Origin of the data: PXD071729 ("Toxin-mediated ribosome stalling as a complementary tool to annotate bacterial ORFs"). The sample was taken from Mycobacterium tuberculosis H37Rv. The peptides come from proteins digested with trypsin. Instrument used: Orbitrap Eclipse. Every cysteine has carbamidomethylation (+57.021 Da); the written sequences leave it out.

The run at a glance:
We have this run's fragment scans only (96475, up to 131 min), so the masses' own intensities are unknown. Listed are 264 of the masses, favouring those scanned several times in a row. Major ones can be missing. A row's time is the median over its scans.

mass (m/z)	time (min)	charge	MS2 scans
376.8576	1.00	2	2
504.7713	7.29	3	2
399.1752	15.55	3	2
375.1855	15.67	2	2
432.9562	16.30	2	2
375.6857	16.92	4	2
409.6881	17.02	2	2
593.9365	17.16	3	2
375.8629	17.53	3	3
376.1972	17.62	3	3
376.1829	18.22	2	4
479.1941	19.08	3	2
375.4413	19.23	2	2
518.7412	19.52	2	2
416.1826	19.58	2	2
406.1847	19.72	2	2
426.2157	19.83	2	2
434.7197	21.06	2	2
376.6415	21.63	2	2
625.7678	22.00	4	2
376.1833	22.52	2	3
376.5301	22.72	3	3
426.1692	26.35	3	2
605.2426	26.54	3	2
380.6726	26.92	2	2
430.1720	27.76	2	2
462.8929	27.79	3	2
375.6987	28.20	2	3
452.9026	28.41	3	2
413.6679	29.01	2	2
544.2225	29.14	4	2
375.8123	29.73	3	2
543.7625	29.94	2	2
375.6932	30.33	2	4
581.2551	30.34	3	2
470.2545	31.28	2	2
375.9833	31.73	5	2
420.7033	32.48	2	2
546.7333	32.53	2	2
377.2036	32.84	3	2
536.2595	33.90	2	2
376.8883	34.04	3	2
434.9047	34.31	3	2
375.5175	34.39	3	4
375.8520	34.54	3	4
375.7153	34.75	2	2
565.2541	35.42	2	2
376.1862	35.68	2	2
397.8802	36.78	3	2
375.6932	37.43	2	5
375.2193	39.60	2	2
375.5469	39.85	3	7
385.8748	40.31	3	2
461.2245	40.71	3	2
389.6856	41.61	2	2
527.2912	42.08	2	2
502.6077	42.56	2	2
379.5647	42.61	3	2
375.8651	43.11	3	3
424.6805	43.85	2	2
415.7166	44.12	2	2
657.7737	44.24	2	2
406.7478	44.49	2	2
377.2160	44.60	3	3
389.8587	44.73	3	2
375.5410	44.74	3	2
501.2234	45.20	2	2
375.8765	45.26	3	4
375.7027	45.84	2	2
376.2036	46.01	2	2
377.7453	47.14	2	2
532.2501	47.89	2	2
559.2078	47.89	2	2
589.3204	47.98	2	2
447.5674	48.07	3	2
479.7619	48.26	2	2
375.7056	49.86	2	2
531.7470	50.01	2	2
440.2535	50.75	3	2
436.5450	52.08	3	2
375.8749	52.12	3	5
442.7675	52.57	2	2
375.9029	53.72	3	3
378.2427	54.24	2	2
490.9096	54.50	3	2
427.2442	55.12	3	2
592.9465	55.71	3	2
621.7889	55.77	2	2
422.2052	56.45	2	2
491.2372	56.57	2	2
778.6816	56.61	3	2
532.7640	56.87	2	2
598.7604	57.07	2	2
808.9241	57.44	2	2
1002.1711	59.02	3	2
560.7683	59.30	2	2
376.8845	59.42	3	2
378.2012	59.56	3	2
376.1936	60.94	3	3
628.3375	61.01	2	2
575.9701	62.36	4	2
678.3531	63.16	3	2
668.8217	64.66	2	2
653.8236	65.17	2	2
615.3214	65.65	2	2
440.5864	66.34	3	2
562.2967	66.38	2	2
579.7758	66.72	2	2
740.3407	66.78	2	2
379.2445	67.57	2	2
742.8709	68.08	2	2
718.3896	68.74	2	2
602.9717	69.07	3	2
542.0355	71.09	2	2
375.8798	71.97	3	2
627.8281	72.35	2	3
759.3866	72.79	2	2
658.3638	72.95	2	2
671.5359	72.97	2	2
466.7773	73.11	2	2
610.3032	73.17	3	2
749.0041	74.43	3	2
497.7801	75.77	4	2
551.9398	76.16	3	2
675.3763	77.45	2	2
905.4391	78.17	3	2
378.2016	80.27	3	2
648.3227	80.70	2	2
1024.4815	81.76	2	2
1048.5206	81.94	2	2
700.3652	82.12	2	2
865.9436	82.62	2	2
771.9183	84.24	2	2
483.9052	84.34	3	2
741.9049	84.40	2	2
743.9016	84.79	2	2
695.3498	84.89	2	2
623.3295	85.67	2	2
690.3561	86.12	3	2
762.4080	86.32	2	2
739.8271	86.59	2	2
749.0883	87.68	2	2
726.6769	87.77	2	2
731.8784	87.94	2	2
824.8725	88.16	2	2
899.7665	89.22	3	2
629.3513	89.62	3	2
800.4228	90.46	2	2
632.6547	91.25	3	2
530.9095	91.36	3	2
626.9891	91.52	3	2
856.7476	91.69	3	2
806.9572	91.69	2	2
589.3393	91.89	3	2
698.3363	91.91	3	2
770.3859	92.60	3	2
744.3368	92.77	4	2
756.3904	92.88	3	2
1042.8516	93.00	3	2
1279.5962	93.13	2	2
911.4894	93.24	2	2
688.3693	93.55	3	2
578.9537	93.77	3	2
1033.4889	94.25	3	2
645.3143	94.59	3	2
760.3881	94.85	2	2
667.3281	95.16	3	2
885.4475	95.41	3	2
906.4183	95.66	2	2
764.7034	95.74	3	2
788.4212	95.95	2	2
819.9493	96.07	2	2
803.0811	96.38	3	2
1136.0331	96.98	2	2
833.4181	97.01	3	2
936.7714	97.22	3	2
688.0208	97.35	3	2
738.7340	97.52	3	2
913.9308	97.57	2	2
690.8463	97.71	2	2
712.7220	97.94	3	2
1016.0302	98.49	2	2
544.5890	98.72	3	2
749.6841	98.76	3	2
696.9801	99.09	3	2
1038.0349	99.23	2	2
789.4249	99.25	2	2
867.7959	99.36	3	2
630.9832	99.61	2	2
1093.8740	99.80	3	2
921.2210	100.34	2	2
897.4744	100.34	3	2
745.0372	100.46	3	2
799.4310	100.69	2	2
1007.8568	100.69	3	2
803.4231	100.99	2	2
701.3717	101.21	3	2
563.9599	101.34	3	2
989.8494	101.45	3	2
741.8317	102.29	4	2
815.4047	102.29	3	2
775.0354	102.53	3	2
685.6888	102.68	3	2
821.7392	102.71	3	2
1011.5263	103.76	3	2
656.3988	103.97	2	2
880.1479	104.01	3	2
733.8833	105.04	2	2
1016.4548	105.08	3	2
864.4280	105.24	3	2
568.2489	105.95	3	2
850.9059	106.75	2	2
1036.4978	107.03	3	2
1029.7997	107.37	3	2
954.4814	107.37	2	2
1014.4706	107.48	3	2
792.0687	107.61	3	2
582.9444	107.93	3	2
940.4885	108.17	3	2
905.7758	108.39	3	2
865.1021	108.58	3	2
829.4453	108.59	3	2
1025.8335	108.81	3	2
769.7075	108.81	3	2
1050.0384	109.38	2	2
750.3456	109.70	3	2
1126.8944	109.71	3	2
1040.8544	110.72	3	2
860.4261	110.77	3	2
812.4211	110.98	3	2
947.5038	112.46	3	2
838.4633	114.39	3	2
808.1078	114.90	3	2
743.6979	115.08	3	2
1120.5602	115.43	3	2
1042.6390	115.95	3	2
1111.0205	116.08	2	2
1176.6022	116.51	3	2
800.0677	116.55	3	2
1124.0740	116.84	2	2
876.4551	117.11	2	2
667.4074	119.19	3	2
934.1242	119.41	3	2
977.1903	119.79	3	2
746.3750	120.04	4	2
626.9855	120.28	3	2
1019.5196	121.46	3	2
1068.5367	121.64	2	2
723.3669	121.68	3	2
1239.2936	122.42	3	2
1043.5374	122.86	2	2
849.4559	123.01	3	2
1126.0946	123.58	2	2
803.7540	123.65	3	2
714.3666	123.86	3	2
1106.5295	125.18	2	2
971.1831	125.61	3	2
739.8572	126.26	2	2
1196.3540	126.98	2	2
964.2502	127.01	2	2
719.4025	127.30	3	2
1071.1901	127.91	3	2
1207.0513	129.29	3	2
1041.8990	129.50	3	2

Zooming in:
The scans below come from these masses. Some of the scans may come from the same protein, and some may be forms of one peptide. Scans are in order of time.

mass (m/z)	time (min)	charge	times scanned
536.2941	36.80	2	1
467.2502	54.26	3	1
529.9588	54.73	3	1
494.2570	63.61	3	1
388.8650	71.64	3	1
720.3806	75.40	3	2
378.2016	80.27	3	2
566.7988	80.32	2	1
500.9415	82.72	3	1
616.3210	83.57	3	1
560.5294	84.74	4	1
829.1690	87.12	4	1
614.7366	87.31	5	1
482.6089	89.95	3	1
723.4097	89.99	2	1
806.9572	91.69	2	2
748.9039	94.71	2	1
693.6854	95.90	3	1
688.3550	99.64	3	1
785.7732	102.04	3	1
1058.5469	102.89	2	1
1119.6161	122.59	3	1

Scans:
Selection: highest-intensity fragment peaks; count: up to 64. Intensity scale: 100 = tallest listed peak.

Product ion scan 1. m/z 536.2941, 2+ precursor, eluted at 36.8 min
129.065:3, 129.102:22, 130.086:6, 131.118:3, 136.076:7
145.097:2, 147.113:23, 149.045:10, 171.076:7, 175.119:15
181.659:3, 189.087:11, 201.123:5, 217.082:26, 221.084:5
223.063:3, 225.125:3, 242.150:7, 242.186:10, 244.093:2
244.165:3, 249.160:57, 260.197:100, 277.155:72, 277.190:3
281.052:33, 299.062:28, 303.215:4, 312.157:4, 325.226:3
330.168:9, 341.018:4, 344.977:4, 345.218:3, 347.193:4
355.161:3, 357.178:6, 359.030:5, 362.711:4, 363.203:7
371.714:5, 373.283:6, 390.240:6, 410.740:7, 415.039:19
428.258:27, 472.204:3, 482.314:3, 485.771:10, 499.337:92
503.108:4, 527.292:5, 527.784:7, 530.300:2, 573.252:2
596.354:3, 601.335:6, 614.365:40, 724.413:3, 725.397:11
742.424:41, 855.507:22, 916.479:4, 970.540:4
Peaks accounted for: [(175.12, "y1"), (189.09, "a2"), (217.08, "b2"), (242.15, "LQ internal"), (244.09, "QD internal"), (303.22, "y2"), (312.16, "b3-18"), (325.23, "PVK internal"), (330.17, "b3"), (357.18, "DLQ internal"), (362.71, "y6-18^2"), (363.20, "y6-17^2"), (371.71, "y6^2"), (428.26, "y7^2"), (472.20, "DLQD internal"), (482.31, "y4-17"), (485.77, "y8^2"), (499.34, "y4"), (527.29, "prec-18^2"), (527.78, "prec-17^2"), (573.25, "b5"), (596.35, "y5-18"), (614.37, "y5"), (724.41, "y6-18"), (725.40, "y6-17"), (742.42, "y6"), (855.51, "y7"), (970.54, "y8")]
Candidate sequences:
1. TDLQDPVKR (confident)
Protein: Putative thiosulfate sulfurtransferase (cysA1, P9WHF9)

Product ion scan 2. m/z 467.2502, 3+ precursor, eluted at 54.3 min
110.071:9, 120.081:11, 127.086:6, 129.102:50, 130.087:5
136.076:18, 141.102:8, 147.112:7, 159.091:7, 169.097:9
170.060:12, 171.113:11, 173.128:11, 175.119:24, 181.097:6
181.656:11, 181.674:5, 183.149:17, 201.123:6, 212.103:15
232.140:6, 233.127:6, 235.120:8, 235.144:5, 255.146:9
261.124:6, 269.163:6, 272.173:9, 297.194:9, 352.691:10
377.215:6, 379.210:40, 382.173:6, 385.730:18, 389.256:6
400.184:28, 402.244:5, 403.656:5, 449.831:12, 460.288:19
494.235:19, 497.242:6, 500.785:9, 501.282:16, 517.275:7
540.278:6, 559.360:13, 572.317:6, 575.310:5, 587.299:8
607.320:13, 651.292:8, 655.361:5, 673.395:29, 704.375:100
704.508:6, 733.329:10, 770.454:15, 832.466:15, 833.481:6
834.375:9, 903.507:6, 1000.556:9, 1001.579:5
Peaks accounted for: [(120.08, "imm(F)"), (171.11, "a2"), (175.12, "y1"), (181.10, "b2-18"), (297.19, "PAK internal"), (352.69, "y6^2"), (379.21, "y3"), (382.17, "b4-18"), (400.18, "b4"), (494.24, "y4"), (497.24, "b5"), (500.79, "y9^2"), (607.32, "y5"), (704.38, "y6"), (832.47, "y7"), (903.51, "y8"), (1000.56, "y9")]
Candidate sequences:
1. PTSNPAKPLDGFR (confident)
Protein: Probable fatty acyl-CoA transferase Rv3272 (Rv3272, P96877)

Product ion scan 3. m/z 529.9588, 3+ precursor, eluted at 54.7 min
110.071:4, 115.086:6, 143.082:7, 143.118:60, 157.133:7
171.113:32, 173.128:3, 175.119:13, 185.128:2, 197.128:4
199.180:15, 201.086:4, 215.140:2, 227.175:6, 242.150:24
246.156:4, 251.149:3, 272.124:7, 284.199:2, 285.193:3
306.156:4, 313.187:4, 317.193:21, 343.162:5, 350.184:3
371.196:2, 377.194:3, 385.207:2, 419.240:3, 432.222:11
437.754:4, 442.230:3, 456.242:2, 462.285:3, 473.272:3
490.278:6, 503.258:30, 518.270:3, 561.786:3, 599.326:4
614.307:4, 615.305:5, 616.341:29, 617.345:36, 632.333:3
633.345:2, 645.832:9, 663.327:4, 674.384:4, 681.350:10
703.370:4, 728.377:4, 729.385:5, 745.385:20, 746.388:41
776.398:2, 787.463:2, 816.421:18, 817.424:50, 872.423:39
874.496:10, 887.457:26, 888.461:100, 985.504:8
Peaks accounted for: [(110.07, "imm(H)"), (175.12, "y1"), (199.18, "a2"), (227.18, "b2"), (518.27, "y4"), (561.79, "y9^2"), (645.83, "y11^2"), (681.35, "y12^2"), (729.39, "y13-17^2"), (872.42, "y7"), (985.50, "y8")]
Candidate sequences:
1. ILAPAHLPQEQSQR (confident)
Protein: Putative thiosulfate sulfurtransferase (cysA1, P9WHF9)

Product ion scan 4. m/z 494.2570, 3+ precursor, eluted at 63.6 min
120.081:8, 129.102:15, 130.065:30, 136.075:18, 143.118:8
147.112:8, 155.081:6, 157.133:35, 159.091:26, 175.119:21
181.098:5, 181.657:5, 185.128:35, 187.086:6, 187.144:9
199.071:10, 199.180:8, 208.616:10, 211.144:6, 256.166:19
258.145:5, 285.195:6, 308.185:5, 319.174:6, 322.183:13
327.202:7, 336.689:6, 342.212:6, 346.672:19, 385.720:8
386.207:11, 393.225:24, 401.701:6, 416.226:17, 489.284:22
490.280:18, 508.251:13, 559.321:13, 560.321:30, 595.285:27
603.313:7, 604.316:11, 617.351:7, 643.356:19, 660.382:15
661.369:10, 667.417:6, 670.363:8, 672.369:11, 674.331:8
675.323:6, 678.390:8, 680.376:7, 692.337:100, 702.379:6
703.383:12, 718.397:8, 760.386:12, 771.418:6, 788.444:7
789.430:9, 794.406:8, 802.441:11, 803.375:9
Peaks accounted for: [(120.08, "imm(F)"), (175.12, "y1"), (285.20, "b3"), (322.18, "y2"), (342.21, "b4"), (346.67, "y6^2"), (386.21, "b8-18^2"), (393.23, "y3"), (401.70, "y7-18^2"), (489.28, "b5"), (508.25, "y4"), (560.32, "b6"), (595.29, "y5"), (643.36, "b7-18"), (661.37, "b7"), (674.33, "y6-18"), (692.34, "y6"), (771.42, "b8-18"), (789.43, "b8"), (803.38, "y7-17")]
Candidate sequences:
1. KGVGFATQPSDAFR (confident)
Protein: Probable fatty acyl-CoA transferase Rv3272 (Rv3272, P96877)

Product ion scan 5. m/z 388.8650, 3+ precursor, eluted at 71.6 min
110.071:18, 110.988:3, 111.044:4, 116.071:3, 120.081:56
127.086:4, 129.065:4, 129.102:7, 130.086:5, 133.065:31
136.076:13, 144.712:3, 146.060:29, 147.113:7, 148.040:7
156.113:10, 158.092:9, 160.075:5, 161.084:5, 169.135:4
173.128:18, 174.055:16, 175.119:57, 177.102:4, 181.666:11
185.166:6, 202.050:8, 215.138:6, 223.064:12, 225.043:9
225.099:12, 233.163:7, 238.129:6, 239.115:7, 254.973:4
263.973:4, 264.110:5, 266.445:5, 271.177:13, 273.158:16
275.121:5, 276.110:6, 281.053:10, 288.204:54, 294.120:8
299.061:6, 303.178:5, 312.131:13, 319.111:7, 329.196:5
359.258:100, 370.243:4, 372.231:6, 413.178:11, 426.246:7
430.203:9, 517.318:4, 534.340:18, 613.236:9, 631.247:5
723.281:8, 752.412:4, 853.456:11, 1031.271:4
Peaks accounted for: [(110.07, "imm(H)"), (120.08, "imm(F)"), (158.09, "y1-17"), (175.12, "y1"), (271.18, "y2-17"), (288.20, "y2"), (294.12, "b3-18"), (312.13, "b3"), (370.24, "y3-17"), (413.18, "b4"), (517.32, "y4-17"), (534.34, "y4"), (613.24, "b5-18"), (631.25, "b5"), (752.41, "y5"), (853.46, "y6")]
Candidate sequences:
1. SSHTW(diox)FVLR (fairly confident)
Protein: Putative thiosulfate sulfurtransferase (cysA1, P9WHF9)

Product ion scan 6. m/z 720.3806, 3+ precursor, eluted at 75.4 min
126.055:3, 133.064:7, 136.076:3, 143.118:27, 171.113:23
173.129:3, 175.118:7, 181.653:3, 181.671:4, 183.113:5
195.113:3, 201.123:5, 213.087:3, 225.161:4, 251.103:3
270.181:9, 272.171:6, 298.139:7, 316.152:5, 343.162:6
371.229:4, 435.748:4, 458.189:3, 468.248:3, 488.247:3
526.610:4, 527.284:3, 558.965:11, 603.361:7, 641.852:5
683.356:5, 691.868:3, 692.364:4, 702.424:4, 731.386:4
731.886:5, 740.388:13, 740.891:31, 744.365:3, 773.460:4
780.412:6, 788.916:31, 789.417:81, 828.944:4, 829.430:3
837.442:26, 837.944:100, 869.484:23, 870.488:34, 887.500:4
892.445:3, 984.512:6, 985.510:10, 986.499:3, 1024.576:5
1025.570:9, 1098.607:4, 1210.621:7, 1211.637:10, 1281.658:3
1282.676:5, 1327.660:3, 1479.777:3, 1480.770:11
Peaks accounted for: [(143.12, "a2"), (171.11, "b2"), (270.18, "b3"), (272.17, "y2"), (298.14, "VTD-18 internal"), (316.15, "VTD internal"), (371.23, "b4"), (435.75, "y8-17^2"), (468.25, "b5-18"), (603.36, "y5"), (683.36, "y13-17^2"), (691.87, "y13^2"), (692.36, "y13^2 13C"), (702.42, "y6"), (731.39, "y14-18^2"), (731.89, "y14-17^2"), (740.39, "y14^2"), (773.46, "y7"), (780.41, "y15-17^2"), (788.92, "y15^2"), (828.94, "y16-17^2"), (837.44, "y16^2"), (870.49, "y8-17"), (887.50, "y8"), (986.50, "y19-17^2"), (1024.58, "y9"), (1210.62, "y11"), (1281.66, "y12"), (1479.78, "y14")]
Candidate sequences:
1. AVVTDPPPTAGEHNAVFLARP (confident)
Protein: Probable fatty acyl-CoA transferase Rv3272 (Rv3272, P96877)

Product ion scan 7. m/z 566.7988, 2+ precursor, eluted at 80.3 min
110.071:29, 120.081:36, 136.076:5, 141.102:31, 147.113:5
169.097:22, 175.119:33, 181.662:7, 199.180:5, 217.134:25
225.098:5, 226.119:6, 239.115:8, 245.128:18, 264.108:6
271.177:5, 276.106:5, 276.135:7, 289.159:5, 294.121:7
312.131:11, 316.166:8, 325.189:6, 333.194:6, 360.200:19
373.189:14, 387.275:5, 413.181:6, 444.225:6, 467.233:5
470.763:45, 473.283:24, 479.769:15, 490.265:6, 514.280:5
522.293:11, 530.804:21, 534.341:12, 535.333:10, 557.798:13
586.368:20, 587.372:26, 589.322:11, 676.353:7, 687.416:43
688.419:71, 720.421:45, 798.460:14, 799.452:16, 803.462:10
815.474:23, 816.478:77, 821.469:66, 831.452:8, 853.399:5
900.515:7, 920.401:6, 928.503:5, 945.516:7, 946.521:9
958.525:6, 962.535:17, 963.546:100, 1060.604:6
Relative to scan 5, this peptide measures about 31.99 Da lighter. Recurring here: that scan's b3, b4, y1 and y4. Shifted by that mass: that scan's y5 to 720.42, y6 to 821.47.
Peaks accounted for: [(110.07, "imm(H)"), (120.08, "imm(F)"), (175.12, "y1"), (271.18, "y2-17"), (294.12, "b3-18"), (312.13, "b3"), (387.28, "y3"), (413.18, "b4"), (470.76, "y7-18^2"), (479.77, "y7^2"), (514.28, "y8-18^2"), (534.34, "y4"), (557.80, "prec-18^2"), (720.42, "y5"), (803.46, "y6-18"), (821.47, "y6"), (958.53, "y7")]
Candidate sequences:
1. SSHTWFVLR (confident)
Protein: Putative thiosulfate sulfurtransferase (cysA1, P9WHF9)
Further peaks fit a co-eluting peptide: APFQTLLANR, charge 2, m/z 565.82; its peaks: b2 169.10, b3 316.17, y3 360.20, b4 444.23, y4 473.28, y5 586.37, y6 687.42, y7 815.47

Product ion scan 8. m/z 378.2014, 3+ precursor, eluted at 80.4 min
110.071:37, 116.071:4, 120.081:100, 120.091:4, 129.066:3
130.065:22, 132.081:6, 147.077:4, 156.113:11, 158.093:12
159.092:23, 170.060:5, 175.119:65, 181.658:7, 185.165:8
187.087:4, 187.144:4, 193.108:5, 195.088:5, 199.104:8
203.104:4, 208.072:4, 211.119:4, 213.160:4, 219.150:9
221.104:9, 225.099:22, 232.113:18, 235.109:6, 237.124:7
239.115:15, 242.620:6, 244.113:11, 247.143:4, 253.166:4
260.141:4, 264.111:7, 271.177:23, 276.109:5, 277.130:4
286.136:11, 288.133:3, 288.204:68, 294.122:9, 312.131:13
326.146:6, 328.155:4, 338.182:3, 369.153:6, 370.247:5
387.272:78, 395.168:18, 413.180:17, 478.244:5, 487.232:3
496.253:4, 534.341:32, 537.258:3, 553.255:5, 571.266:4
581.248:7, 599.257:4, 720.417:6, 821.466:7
The same neutral mass as scan 7, in a different charge state and at about the same time. The peaks in common include that scan's b3, b4, y1, y3, y4, y5 and y6.
Peaks accounted for: [(110.07, "imm(H)"), (120.08, "imm(F)"), (147.08, "a2"), (158.09, "y1-17"), (159.09, "imm(W)"), (175.12, "y1"), (185.17, "VL-28 internal"), (211.12, "HT-28 internal"), (213.16, "VL internal"), (219.15, "FV-28 internal"), (221.10, "HT-18 internal"), (225.10, "SH internal"), (239.12, "HT internal"), (247.14, "FV internal"), (260.14, "TW-28 internal"), (271.18, "y2-17"), (288.13, "TW internal"), (288.20, "y2"), (294.12, "b3-18"), (312.13, "b3"), (326.15, "SHT internal"), (370.25, "y3-17"), (387.27, "y3"), (395.17, "b4-18"), (413.18, "b4"), (534.34, "y4"), (571.27, "a5"), (581.25, "b5-18"), (599.26, "b5"), (720.42, "y5"), (821.47, "y6")]
Candidate sequences:
1. SSHTWFVLR (confident)
Protein: Putative thiosulfate sulfurtransferase (cysA1, P9WHF9)

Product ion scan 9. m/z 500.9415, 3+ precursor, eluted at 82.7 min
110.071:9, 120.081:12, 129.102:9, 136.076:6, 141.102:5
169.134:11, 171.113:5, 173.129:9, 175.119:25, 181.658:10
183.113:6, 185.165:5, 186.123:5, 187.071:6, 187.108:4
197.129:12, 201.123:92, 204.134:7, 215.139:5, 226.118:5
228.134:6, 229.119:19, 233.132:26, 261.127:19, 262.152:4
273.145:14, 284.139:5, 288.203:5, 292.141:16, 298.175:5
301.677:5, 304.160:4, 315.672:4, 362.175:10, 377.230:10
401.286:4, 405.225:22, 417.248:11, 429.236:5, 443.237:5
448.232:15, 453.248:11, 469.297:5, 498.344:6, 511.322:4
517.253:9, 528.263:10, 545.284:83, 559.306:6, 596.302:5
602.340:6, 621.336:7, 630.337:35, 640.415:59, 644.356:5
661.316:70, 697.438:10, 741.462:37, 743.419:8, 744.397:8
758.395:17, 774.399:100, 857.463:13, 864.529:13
Peaks accounted for: [(110.07, "imm(H)"), (175.12, "y1"), (226.12, "PGA internal"), (262.15, "y2"), (273.15, "y4^2"), (292.14, "b3"), (315.67, "b7^2"), (377.23, "a4"), (405.23, "b4"), (429.24, "b9^2"), (448.23, "y3"), (453.25, "PGAIN internal"), (528.26, "y4-17"), (545.28, "y4"), (602.34, "a7"), (630.34, "b7"), (644.36, "y5"), (743.42, "b8"), (758.40, "y6"), (857.46, "b9")]
Candidate sequences:
1. PGHIPGAINVPWSR (confident)
Protein: Putative thiosulfate sulfurtransferase (cysA1, P9WHF9)

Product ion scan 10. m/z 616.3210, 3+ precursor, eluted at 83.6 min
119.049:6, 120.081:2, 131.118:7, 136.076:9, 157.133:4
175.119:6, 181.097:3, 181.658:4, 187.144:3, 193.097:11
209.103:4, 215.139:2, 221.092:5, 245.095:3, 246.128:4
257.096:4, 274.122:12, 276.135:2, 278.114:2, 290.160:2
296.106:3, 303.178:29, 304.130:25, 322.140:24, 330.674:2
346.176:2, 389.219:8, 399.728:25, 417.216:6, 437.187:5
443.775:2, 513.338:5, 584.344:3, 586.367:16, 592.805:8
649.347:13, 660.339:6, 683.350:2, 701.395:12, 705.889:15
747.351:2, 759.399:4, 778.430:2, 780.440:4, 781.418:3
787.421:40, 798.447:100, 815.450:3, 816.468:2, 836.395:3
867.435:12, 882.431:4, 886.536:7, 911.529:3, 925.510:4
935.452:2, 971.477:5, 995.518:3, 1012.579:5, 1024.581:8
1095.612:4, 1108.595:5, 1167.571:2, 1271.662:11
Peaks accounted for: [(136.08, "imm(Y)"), (175.12, "y1"), (246.13, "a2"), (274.12, "b2"), (303.18, "y2"), (437.19, "b3"), (592.81, "y10^2"), (649.35, "y11^2"), (705.89, "y12^2"), (759.40, "y6"), (787.42, "y13^2"), (867.44, "y14^2"), (971.48, "y8"), (1167.57, "y10-17")]
Candidate sequences:
1. LCYLIGRPDLVEDQR (confident)
Protein: Probable fatty acyl-CoA transferase Rv3272 (Rv3272, P96877)

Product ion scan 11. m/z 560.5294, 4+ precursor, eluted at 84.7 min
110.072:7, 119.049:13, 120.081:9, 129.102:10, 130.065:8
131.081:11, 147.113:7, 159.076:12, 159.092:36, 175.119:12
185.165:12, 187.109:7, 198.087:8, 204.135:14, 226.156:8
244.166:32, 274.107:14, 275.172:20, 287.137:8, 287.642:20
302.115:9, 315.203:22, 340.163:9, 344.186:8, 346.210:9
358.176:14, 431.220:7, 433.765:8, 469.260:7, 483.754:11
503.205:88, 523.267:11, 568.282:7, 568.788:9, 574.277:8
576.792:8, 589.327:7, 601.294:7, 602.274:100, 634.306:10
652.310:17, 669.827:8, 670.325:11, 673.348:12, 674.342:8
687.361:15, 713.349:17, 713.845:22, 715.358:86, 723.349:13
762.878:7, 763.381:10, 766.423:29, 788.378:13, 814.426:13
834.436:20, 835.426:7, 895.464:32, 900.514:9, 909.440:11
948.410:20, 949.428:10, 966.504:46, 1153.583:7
Peaks accounted for: [(110.07, "imm(H)"), (129.10, "y1-18"), (131.08, "SA-28 internal"), (147.11, "y1"), (159.08, "SA internal"), (159.09, "imm(W)"), (187.11, "VS internal"), (226.16, "y2-18"), (244.17, "y2"), (302.12, "DW internal"), (315.20, "y3"), (483.75, "y9^2"), (503.21, "b4"), (568.28, "y10-17^2"), (568.79, "y10-17^2 13C"), (574.28, "a5"), (576.79, "y10^2"), (602.27, "b5"), (634.31, "y11^2"), (669.83, "y12^2"), (670.33, "y12^2 13C"), (687.36, "a6"), (713.35, "y13^2"), (713.85, "y13^2 13C"), (715.36, "b6"), (762.88, "y14^2"), (763.38, "y14^2 13C"), (766.42, "y7"), (814.43, "b7"), (895.46, "y8"), (966.50, "y9")]
Candidate sequences:
1. ARCDVLVSADWAESNLHAPK (confident)
Protein: Putative thiosulfate sulfurtransferase (cysA1, P9WHF9)

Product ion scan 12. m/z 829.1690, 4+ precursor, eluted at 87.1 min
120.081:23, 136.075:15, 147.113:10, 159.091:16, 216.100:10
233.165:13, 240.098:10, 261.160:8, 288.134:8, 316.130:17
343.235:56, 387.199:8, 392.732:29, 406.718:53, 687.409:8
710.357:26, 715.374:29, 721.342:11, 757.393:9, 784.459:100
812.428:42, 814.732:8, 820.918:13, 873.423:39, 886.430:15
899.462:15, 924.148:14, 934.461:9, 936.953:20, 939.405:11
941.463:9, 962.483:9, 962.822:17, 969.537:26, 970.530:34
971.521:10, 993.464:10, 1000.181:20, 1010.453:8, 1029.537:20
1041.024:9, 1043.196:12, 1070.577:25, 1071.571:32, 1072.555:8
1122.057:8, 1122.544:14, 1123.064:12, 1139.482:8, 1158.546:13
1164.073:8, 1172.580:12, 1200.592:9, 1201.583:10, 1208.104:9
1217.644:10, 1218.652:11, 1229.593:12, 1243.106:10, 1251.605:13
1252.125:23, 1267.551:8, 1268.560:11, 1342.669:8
Peaks accounted for: [(136.08, "imm(Y)"), (159.09, "imm(W)"), (288.13, "a2"), (316.13, "b2"), (406.72, "y7^2"), (715.37, "y6"), (812.43, "y7"), (899.46, "y8"), (924.15, "y26^3"), (962.48, "y27^3"), (962.82, "y27^3 13C"), (1000.18, "y28^3"), (1029.54, "y19^2"), (1043.20, "y29^3"), (1122.06, "b20^2"), (1164.07, "b21-17^2"), (1172.58, "b21^2"), (1208.10, "b22^2"), (1243.11, "b23-17^2")]
Candidate sequences:
1. WELDGRPLSSDPVSRPVTSYTASPPDNTIR (fairly confident)
Protein: Putative thiosulfate sulfurtransferase (cysA1, P9WHF9)
Further peaks fit a co-eluting peptide: FLSQNMM(ox)AAEQFTGQPGSTVPVK, charge 3, m/z 828.74; its peaks: y1 147.11, b2 261.16, y3 343.24, y7 687.41, y8 784.46, b8 939.41, y10 969.54, b10 1139.48, b11 1267.55

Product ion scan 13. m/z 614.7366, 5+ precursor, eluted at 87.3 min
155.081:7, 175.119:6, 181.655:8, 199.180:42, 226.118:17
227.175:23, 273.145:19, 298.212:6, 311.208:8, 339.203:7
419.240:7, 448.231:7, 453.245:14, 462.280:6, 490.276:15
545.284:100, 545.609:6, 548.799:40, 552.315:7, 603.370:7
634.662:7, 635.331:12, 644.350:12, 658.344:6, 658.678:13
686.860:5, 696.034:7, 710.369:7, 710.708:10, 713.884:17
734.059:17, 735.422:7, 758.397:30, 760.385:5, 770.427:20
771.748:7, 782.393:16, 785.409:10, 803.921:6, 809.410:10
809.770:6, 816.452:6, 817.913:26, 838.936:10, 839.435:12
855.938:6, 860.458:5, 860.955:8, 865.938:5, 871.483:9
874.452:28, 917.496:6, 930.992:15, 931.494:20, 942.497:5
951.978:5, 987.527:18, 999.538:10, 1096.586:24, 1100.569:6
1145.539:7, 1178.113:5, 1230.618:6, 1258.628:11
Relative to scan 9, this peptide measures about 1568.84 Da heavier. The peaks in common include that scan's y1, y3, y4, y4^2, y5 and y6.
Peaks accounted for: [(155.08, "PG internal"), (175.12, "y1"), (199.18, "a2"), (226.12, "PQ internal"), (227.18, "b2"), (273.15, "y4^2"), (298.21, "b3"), (339.20, "LPQ internal"), (419.24, "PAHL internal"), (448.23, "y3"), (453.25, "PGAIN internal"), (462.28, "b9-18^2"), (545.28, "y4"), (548.80, "y10^2"), (552.32, "PGAINV internal"), (603.37, "b6"), (644.35, "y5"), (710.37, "y19^3"), (710.71, "y19^3 13C"), (758.40, "y6"), (785.41, "y21^3"), (871.48, "y7"), (930.99, "b17^2"), (931.49, "b17^2 13C"), (987.53, "b18^2"), (999.54, "y9"), (1096.59, "y10")]
Candidate sequences:
1. ILAPAHLPQEQSQRPGHIPGAINVPWSR (confident)
Protein: Putative thiosulfate sulfurtransferase (cysA1, P9WHF9)

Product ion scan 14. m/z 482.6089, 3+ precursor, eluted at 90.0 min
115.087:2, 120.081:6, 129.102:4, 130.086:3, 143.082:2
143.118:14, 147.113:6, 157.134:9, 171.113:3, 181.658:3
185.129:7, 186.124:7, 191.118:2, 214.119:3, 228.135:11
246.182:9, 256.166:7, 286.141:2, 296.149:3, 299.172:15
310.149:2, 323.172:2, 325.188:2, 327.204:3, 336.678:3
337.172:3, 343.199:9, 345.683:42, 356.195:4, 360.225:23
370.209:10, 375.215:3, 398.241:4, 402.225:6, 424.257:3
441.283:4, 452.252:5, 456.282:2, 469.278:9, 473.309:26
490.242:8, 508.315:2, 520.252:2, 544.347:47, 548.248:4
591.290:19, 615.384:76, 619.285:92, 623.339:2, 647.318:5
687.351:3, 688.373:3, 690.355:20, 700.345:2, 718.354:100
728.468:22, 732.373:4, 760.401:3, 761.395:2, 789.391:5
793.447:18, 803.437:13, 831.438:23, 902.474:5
Peaks accounted for: [(115.09, "AA-28 internal"), (120.08, "imm(F)"), (129.10, "y1-18"), (130.09, "y1-17"), (143.08, "AA internal"), (147.11, "y1"), (157.13, "LA-28 internal"), (185.13, "LA internal"), (186.12, "NV-28 internal"), (191.12, "a2"), (214.12, "NV internal"), (228.14, "IN internal"), (246.18, "y2"), (256.17, "LAA internal"), (299.17, "AIN internal"), (310.15, "b5^2"), (327.20, "INV internal"), (343.20, "y3-17"), (360.23, "y3"), (370.21, "AAIN internal"), (375.22, "b3"), (398.24, "AINV internal"), (456.28, "y4-17"), (473.31, "y4"), (490.24, "b4"), (544.35, "y5"), (548.25, "FRDE internal"), (591.29, "a5"), (615.38, "y6"), (619.29, "b5"), (690.36, "a6"), (700.35, "b6-18"), (718.35, "b6"), (728.47, "y7"), (831.44, "b7"), (902.47, "b8")]
Candidate sequences:
1. AFRDEVLAAINVK (confident)
Protein: Putative thiosulfate sulfurtransferase (cysA1, P9WHF9)

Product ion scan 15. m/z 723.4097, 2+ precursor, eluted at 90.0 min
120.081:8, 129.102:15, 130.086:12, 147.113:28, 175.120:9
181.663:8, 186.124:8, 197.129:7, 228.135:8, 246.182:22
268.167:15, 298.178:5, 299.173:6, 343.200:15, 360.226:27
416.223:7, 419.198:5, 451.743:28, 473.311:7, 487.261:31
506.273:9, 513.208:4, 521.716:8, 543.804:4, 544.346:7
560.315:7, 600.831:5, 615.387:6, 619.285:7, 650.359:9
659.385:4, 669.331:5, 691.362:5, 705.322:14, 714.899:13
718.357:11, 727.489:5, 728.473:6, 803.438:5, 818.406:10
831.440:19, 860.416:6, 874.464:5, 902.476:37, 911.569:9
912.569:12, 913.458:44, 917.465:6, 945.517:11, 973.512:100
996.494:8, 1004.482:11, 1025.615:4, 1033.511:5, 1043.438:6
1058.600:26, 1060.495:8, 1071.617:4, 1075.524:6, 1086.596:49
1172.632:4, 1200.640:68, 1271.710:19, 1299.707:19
Same neutral mass as scan 14, in a different charge state and at about the same time. Recurring here: that scan's b8, y1, y2, y3, y4, y5, y6 and y7.
Peaks accounted for: [(120.08, "imm(F)"), (129.10, "y1-18"), (130.09, "y1-17"), (147.11, "y1"), (228.14, "IN internal"), (246.18, "y2"), (299.17, "AIN internal"), (343.20, "y3-17"), (360.23, "y3"), (416.22, "b7^2"), (451.74, "b8^2"), (473.31, "y4"), (487.26, "b9^2"), (543.80, "b10^2"), (544.35, "y5"), (600.83, "b11^2"), (615.39, "y6"), (619.29, "b5"), (650.36, "b12^2"), (714.90, "prec-17^2"), (718.36, "b6"), (728.47, "y7"), (831.44, "b7"), (902.48, "b8"), (945.52, "a9"), (973.51, "b9"), (1058.60, "a10"), (1071.62, "y10"), (1086.60, "b10"), (1200.64, "b11"), (1271.71, "a12"), (1299.71, "b12")]
Candidate sequences:
1. AFRDEVLAAINVK (confident)
Protein: Putative thiosulfate sulfurtransferase (cysA1, P9WHF9)

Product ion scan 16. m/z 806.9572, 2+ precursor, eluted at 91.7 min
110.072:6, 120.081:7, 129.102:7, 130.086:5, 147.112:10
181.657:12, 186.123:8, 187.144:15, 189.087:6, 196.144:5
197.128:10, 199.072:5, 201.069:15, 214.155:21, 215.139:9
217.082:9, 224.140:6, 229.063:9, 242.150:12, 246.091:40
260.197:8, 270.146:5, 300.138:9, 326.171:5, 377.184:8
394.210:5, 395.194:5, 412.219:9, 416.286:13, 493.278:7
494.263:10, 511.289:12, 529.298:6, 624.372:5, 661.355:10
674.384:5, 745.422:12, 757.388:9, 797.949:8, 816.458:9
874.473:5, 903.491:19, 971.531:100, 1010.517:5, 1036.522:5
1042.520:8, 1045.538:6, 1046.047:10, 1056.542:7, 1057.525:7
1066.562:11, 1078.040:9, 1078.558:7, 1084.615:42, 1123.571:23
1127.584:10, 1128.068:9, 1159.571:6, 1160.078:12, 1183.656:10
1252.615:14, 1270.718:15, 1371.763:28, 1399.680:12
Peaks accounted for: [(214.16, "a2"), (224.14, "b2-18"), (242.15, "b2"), (326.17, "b3-17"), (412.22, "b4-18"), (511.29, "b5-18"), (529.30, "b5"), (624.37, "b6-18"), (661.36, "y6"), (797.95, "prec-18^2"), (874.47, "y8"), (971.53, "y9"), (1084.62, "y10"), (1270.72, "y12"), (1371.76, "y13")]
Candidate sequences:
1. QITSVLPGRPPLATY (fairly confident)
Protein: Probable fatty acyl-CoA transferase Rv3272 (Rv3272, P96877)

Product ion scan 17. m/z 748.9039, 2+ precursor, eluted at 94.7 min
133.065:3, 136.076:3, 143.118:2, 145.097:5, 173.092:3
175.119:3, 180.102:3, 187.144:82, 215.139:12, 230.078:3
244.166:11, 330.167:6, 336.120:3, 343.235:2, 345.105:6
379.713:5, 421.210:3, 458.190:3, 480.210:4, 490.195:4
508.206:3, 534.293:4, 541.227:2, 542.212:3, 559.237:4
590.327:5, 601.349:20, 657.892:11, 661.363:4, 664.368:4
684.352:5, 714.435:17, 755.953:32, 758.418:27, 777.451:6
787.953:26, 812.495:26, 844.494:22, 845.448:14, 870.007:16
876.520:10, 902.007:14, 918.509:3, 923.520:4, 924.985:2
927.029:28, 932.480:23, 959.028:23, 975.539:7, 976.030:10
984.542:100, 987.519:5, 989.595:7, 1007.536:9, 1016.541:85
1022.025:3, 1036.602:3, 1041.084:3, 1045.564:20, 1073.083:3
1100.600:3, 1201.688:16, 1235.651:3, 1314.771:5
Peaks accounted for: [(136.08, "imm(Y)"), (145.10, "a2"), (173.09, "b2"), (244.17, "y2"), (343.24, "y3"), (480.21, "a5"), (490.20, "b5-18"), (508.21, "b5"), (664.37, "y6"), (777.45, "y7"), (876.52, "y8"), (989.60, "y9")]
Candidate sequences:
1. TADGYIVISAYVPK (fairly confident)
Protein: Probable fatty acyl-CoA transferase Rv3272 (Rv3272, P96877)

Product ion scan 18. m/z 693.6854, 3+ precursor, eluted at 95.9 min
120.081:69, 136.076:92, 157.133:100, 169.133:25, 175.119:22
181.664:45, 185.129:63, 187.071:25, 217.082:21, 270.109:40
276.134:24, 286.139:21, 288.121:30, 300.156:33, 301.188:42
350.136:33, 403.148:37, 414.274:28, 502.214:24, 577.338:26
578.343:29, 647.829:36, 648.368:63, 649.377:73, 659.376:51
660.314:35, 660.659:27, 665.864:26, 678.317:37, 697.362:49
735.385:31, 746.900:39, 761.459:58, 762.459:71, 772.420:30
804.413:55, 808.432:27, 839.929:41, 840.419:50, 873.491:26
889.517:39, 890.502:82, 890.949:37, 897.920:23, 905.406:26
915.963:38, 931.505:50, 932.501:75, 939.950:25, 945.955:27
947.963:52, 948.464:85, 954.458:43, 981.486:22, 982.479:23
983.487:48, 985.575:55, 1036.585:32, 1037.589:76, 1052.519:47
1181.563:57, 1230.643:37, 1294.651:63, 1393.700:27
Peaks accounted for: [(120.08, "imm(F)"), (157.13, "a2"), (185.13, "b2"), (270.11, "ADT-18 internal"), (286.14, "ADV internal"), (288.12, "ADT internal"), (300.16, "b3"), (403.15, "DTAD internal"), (647.83, "y11^2"), (678.32, "y6"), (697.36, "y12^2"), (746.90, "y13^2"), (804.41, "y14^2"), (839.93, "y15^2"), (915.96, "y17-64^2"), (947.96, "y17^2"), (948.46, "y17^2 13C"), (981.49, "y8"), (983.49, "y18^2"), (1052.52, "y9"), (1181.56, "y10"), (1230.64, "y11-64"), (1294.65, "y11")]
Candidate sequences:
1. LADTADVVLEAFRPGTM(ox)EK (confident)
Protein: Probable fatty acyl-CoA transferase Rv3272 (Rv3272, P96877)
Further peaks fit a co-eluting peptide: EGYFQIAYLGPK, charge 2, m/z 693.36; its peaks: b2 187.07, y3 301.19, b3 350.14, y4 414.27, y5 577.34, y7 761.46, y8 889.52, y9 1036.59

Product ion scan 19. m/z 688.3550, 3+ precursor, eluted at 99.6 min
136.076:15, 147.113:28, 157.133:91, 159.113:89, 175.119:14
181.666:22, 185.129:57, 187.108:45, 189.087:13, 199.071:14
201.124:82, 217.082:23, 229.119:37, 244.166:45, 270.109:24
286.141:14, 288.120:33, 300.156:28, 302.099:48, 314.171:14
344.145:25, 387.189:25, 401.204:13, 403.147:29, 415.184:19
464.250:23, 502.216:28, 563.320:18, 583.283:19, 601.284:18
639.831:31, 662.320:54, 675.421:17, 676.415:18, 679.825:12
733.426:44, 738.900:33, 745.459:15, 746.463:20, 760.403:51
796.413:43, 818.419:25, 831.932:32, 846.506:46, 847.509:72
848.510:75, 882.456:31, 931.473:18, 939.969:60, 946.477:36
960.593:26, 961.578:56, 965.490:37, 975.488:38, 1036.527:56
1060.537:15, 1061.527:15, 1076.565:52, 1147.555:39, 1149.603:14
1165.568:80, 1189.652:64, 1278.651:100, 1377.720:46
Against scan 18, the neutral mass is about 15.99 Da lighter. Shared peaks include that scan's b2 and b3. Moved by the same mass: that scan's y6 to 662.32, y8 to 965.49, y9 to 1036.53, y10 to 1165.57, y11 to 1278.65.
Peaks accounted for: [(147.11, "y1"), (157.13, "a2"), (185.13, "b2"), (189.09, "DT-28 internal"), (199.07, "DT-18 internal"), (217.08, "DT internal"), (270.11, "ADT-18 internal"), (286.14, "ADV internal"), (288.12, "ADT internal"), (300.16, "b3"), (314.17, "DVV internal"), (387.19, "TADV internal"), (401.20, "b4"), (403.15, "DTAD internal"), (583.28, "y10^2"), (639.83, "y11^2"), (662.32, "y6"), (738.90, "y13^2"), (796.41, "y14^2"), (818.42, "y7"), (831.93, "y15^2"), (882.46, "y16^2"), (939.97, "y17^2"), (965.49, "y8"), (975.49, "y18^2"), (1036.53, "y9"), (1147.56, "y10-18"), (1165.57, "y10"), (1278.65, "y11"), (1377.72, "y12")]
Candidate sequences:
1. LADTADVVLEAFRPGTMEK (confident)
Protein: Probable fatty acyl-CoA transferase Rv3272 (Rv3272, P96877)
Further peaks fit a co-eluting peptide: ADDLLTATLLTAR, charge 2, m/z 687.39; its peaks: y1 175.12, b3 302.10, b4 415.18, y7 745.46, y8 846.51

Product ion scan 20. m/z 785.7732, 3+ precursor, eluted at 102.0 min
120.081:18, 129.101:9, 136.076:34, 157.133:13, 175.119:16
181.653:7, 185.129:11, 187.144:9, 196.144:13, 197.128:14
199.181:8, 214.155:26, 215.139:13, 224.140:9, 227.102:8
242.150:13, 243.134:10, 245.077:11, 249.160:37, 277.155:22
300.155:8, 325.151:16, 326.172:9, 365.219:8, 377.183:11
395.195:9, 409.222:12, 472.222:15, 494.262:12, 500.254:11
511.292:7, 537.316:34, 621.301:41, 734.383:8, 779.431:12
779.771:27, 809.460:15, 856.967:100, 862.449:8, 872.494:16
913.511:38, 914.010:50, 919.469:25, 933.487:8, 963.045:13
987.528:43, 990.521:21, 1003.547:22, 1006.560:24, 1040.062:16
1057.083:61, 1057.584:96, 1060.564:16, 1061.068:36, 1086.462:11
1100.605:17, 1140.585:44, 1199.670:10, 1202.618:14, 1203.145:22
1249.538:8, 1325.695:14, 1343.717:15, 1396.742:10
Peaks accounted for: [(120.08, "imm(F)"), (136.08, "imm(Y)"), (175.12, "y1"), (214.16, "a2"), (224.14, "b2-18"), (242.15, "b2"), (326.17, "b3-17"), (500.25, "y4"), (511.29, "b5-18"), (779.43, "prec-18^3"), (779.77, "prec-17^3"), (856.97, "y15^2"), (913.51, "y16^2"), (914.01, "y16^2 13C"), (963.05, "y17^2"), (1006.56, "y18^2"), (1057.08, "y19^2"), (1057.58, "y19^2 13C")]
Candidate sequences:
1. QITSVLPGRPPLATYFLPNNR with an M+1 precursor (fairly confident)
Protein: Probable fatty acyl-CoA transferase Rv3272 (Rv3272, P96877)

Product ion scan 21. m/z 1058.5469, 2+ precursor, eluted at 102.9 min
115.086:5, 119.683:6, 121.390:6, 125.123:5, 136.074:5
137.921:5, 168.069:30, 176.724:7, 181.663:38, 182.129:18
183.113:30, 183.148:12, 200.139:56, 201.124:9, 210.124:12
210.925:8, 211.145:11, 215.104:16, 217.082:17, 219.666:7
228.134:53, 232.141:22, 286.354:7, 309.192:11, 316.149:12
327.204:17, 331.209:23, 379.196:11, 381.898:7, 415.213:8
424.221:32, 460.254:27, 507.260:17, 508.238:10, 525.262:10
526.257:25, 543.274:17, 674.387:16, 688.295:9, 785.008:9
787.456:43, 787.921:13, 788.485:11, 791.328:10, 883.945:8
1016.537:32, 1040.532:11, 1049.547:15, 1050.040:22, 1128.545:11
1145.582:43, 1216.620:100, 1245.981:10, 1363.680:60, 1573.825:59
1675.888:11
Peaks accounted for: [(183.15, "PL-28 internal"), (200.14, "a2"), (210.12, "b2-18"), (211.15, "PL internal"), (215.10, "VD internal"), (217.08, "DT internal"), (228.13, "b2"), (232.14, "y2"), (309.19, "b3-18"), (316.15, "VDT internal"), (327.20, "b3"), (331.21, "y3"), (424.22, "b4-18"), (460.25, "y4"), (525.26, "b5-18"), (543.27, "b5"), (674.39, "y6"), (1016.54, "y9"), (1049.55, "prec-18^2"), (1050.04, "prec-17^2"), (1128.55, "y10-17"), (1145.58, "y10"), (1216.62, "y11"), (1363.68, "y12"), (1573.83, "y14")]
Candidate sequences:
1. QVVDTPLFAENDLTLEVGR (confident)
Protein: Probable fatty acyl-CoA transferase Rv3272 (Rv3272, P96877)

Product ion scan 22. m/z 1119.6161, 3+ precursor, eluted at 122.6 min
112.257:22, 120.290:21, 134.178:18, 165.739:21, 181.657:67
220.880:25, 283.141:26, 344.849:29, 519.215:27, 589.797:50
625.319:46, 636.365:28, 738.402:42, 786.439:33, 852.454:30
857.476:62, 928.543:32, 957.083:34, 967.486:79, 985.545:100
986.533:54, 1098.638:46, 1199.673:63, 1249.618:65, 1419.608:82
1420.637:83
Peaks accounted for: no ion series assigned
Candidate sequences: none found

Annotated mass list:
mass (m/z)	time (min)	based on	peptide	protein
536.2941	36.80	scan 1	TDLQDPVKR	cysA1
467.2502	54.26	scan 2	PTSNPAKPLDGFR	Rv3272
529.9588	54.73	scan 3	ILAPAHLPQEQSQR	cysA1
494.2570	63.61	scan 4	KGVGFATQPSDAFR	Rv3272
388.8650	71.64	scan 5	SSHTW(diox)FVLR	cysA1
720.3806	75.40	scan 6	AVVTDPPPTAGEHNAVFLARP	Rv3272
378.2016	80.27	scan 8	SSHTWFVLR	cysA1
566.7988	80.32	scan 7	SSHTWFVLR	cysA1
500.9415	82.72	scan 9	PGHIPGAINVPWSR	cysA1
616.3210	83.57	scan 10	LCYLIGRPDLVEDQR	Rv3272
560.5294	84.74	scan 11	ARCDVLVSADWAESNLHAPK	cysA1
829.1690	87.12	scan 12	WELDGRPLSSDPVSRPVTSYTASPPDNTIR	cysA1
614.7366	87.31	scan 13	ILAPAHLPQEQSQRPGHIPGAINVPWSR	cysA1
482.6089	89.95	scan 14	AFRDEVLAAINVK	cysA1
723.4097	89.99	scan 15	AFRDEVLAAINVK	cysA1
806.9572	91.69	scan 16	QITSVLPGRPPLATY	Rv3272
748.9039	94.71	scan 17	TADGYIVISAYVPK	Rv3272
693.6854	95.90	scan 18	LADTADVVLEAFRPGTM(ox)EK	Rv3272
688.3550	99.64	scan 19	LADTADVVLEAFRPGTMEK	Rv3272
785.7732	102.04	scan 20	QITSVLPGRPPLATYFLPNNR with an M+1 precursor	Rv3272
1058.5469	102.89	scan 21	QVVDTPLFAENDLTLEVGR	Rv3272
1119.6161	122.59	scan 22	not assigned	-

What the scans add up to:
- Scans 1, 3, 5, 7, 8, 9, 11, 12, 13, 14 and 15: 8 peptides of Putative thiosulfate sulfurtransferase (cysA1, P9WHF9). These scans cover residues 2-21, 49-57, 116-158, 173-200 and 239-247 of its 277 residues.
- Scans 2, 4, 6, 10, 16, 17, 18, 19, 20 and 21: 9 peptides of Probable fatty acyl-CoA transferase Rv3272 (Rv3272, P96877). These scans cover residues 2-14, 51-71, 92-110, 242-269, 274-288, 337-355 and 374-394 of its 394 residues.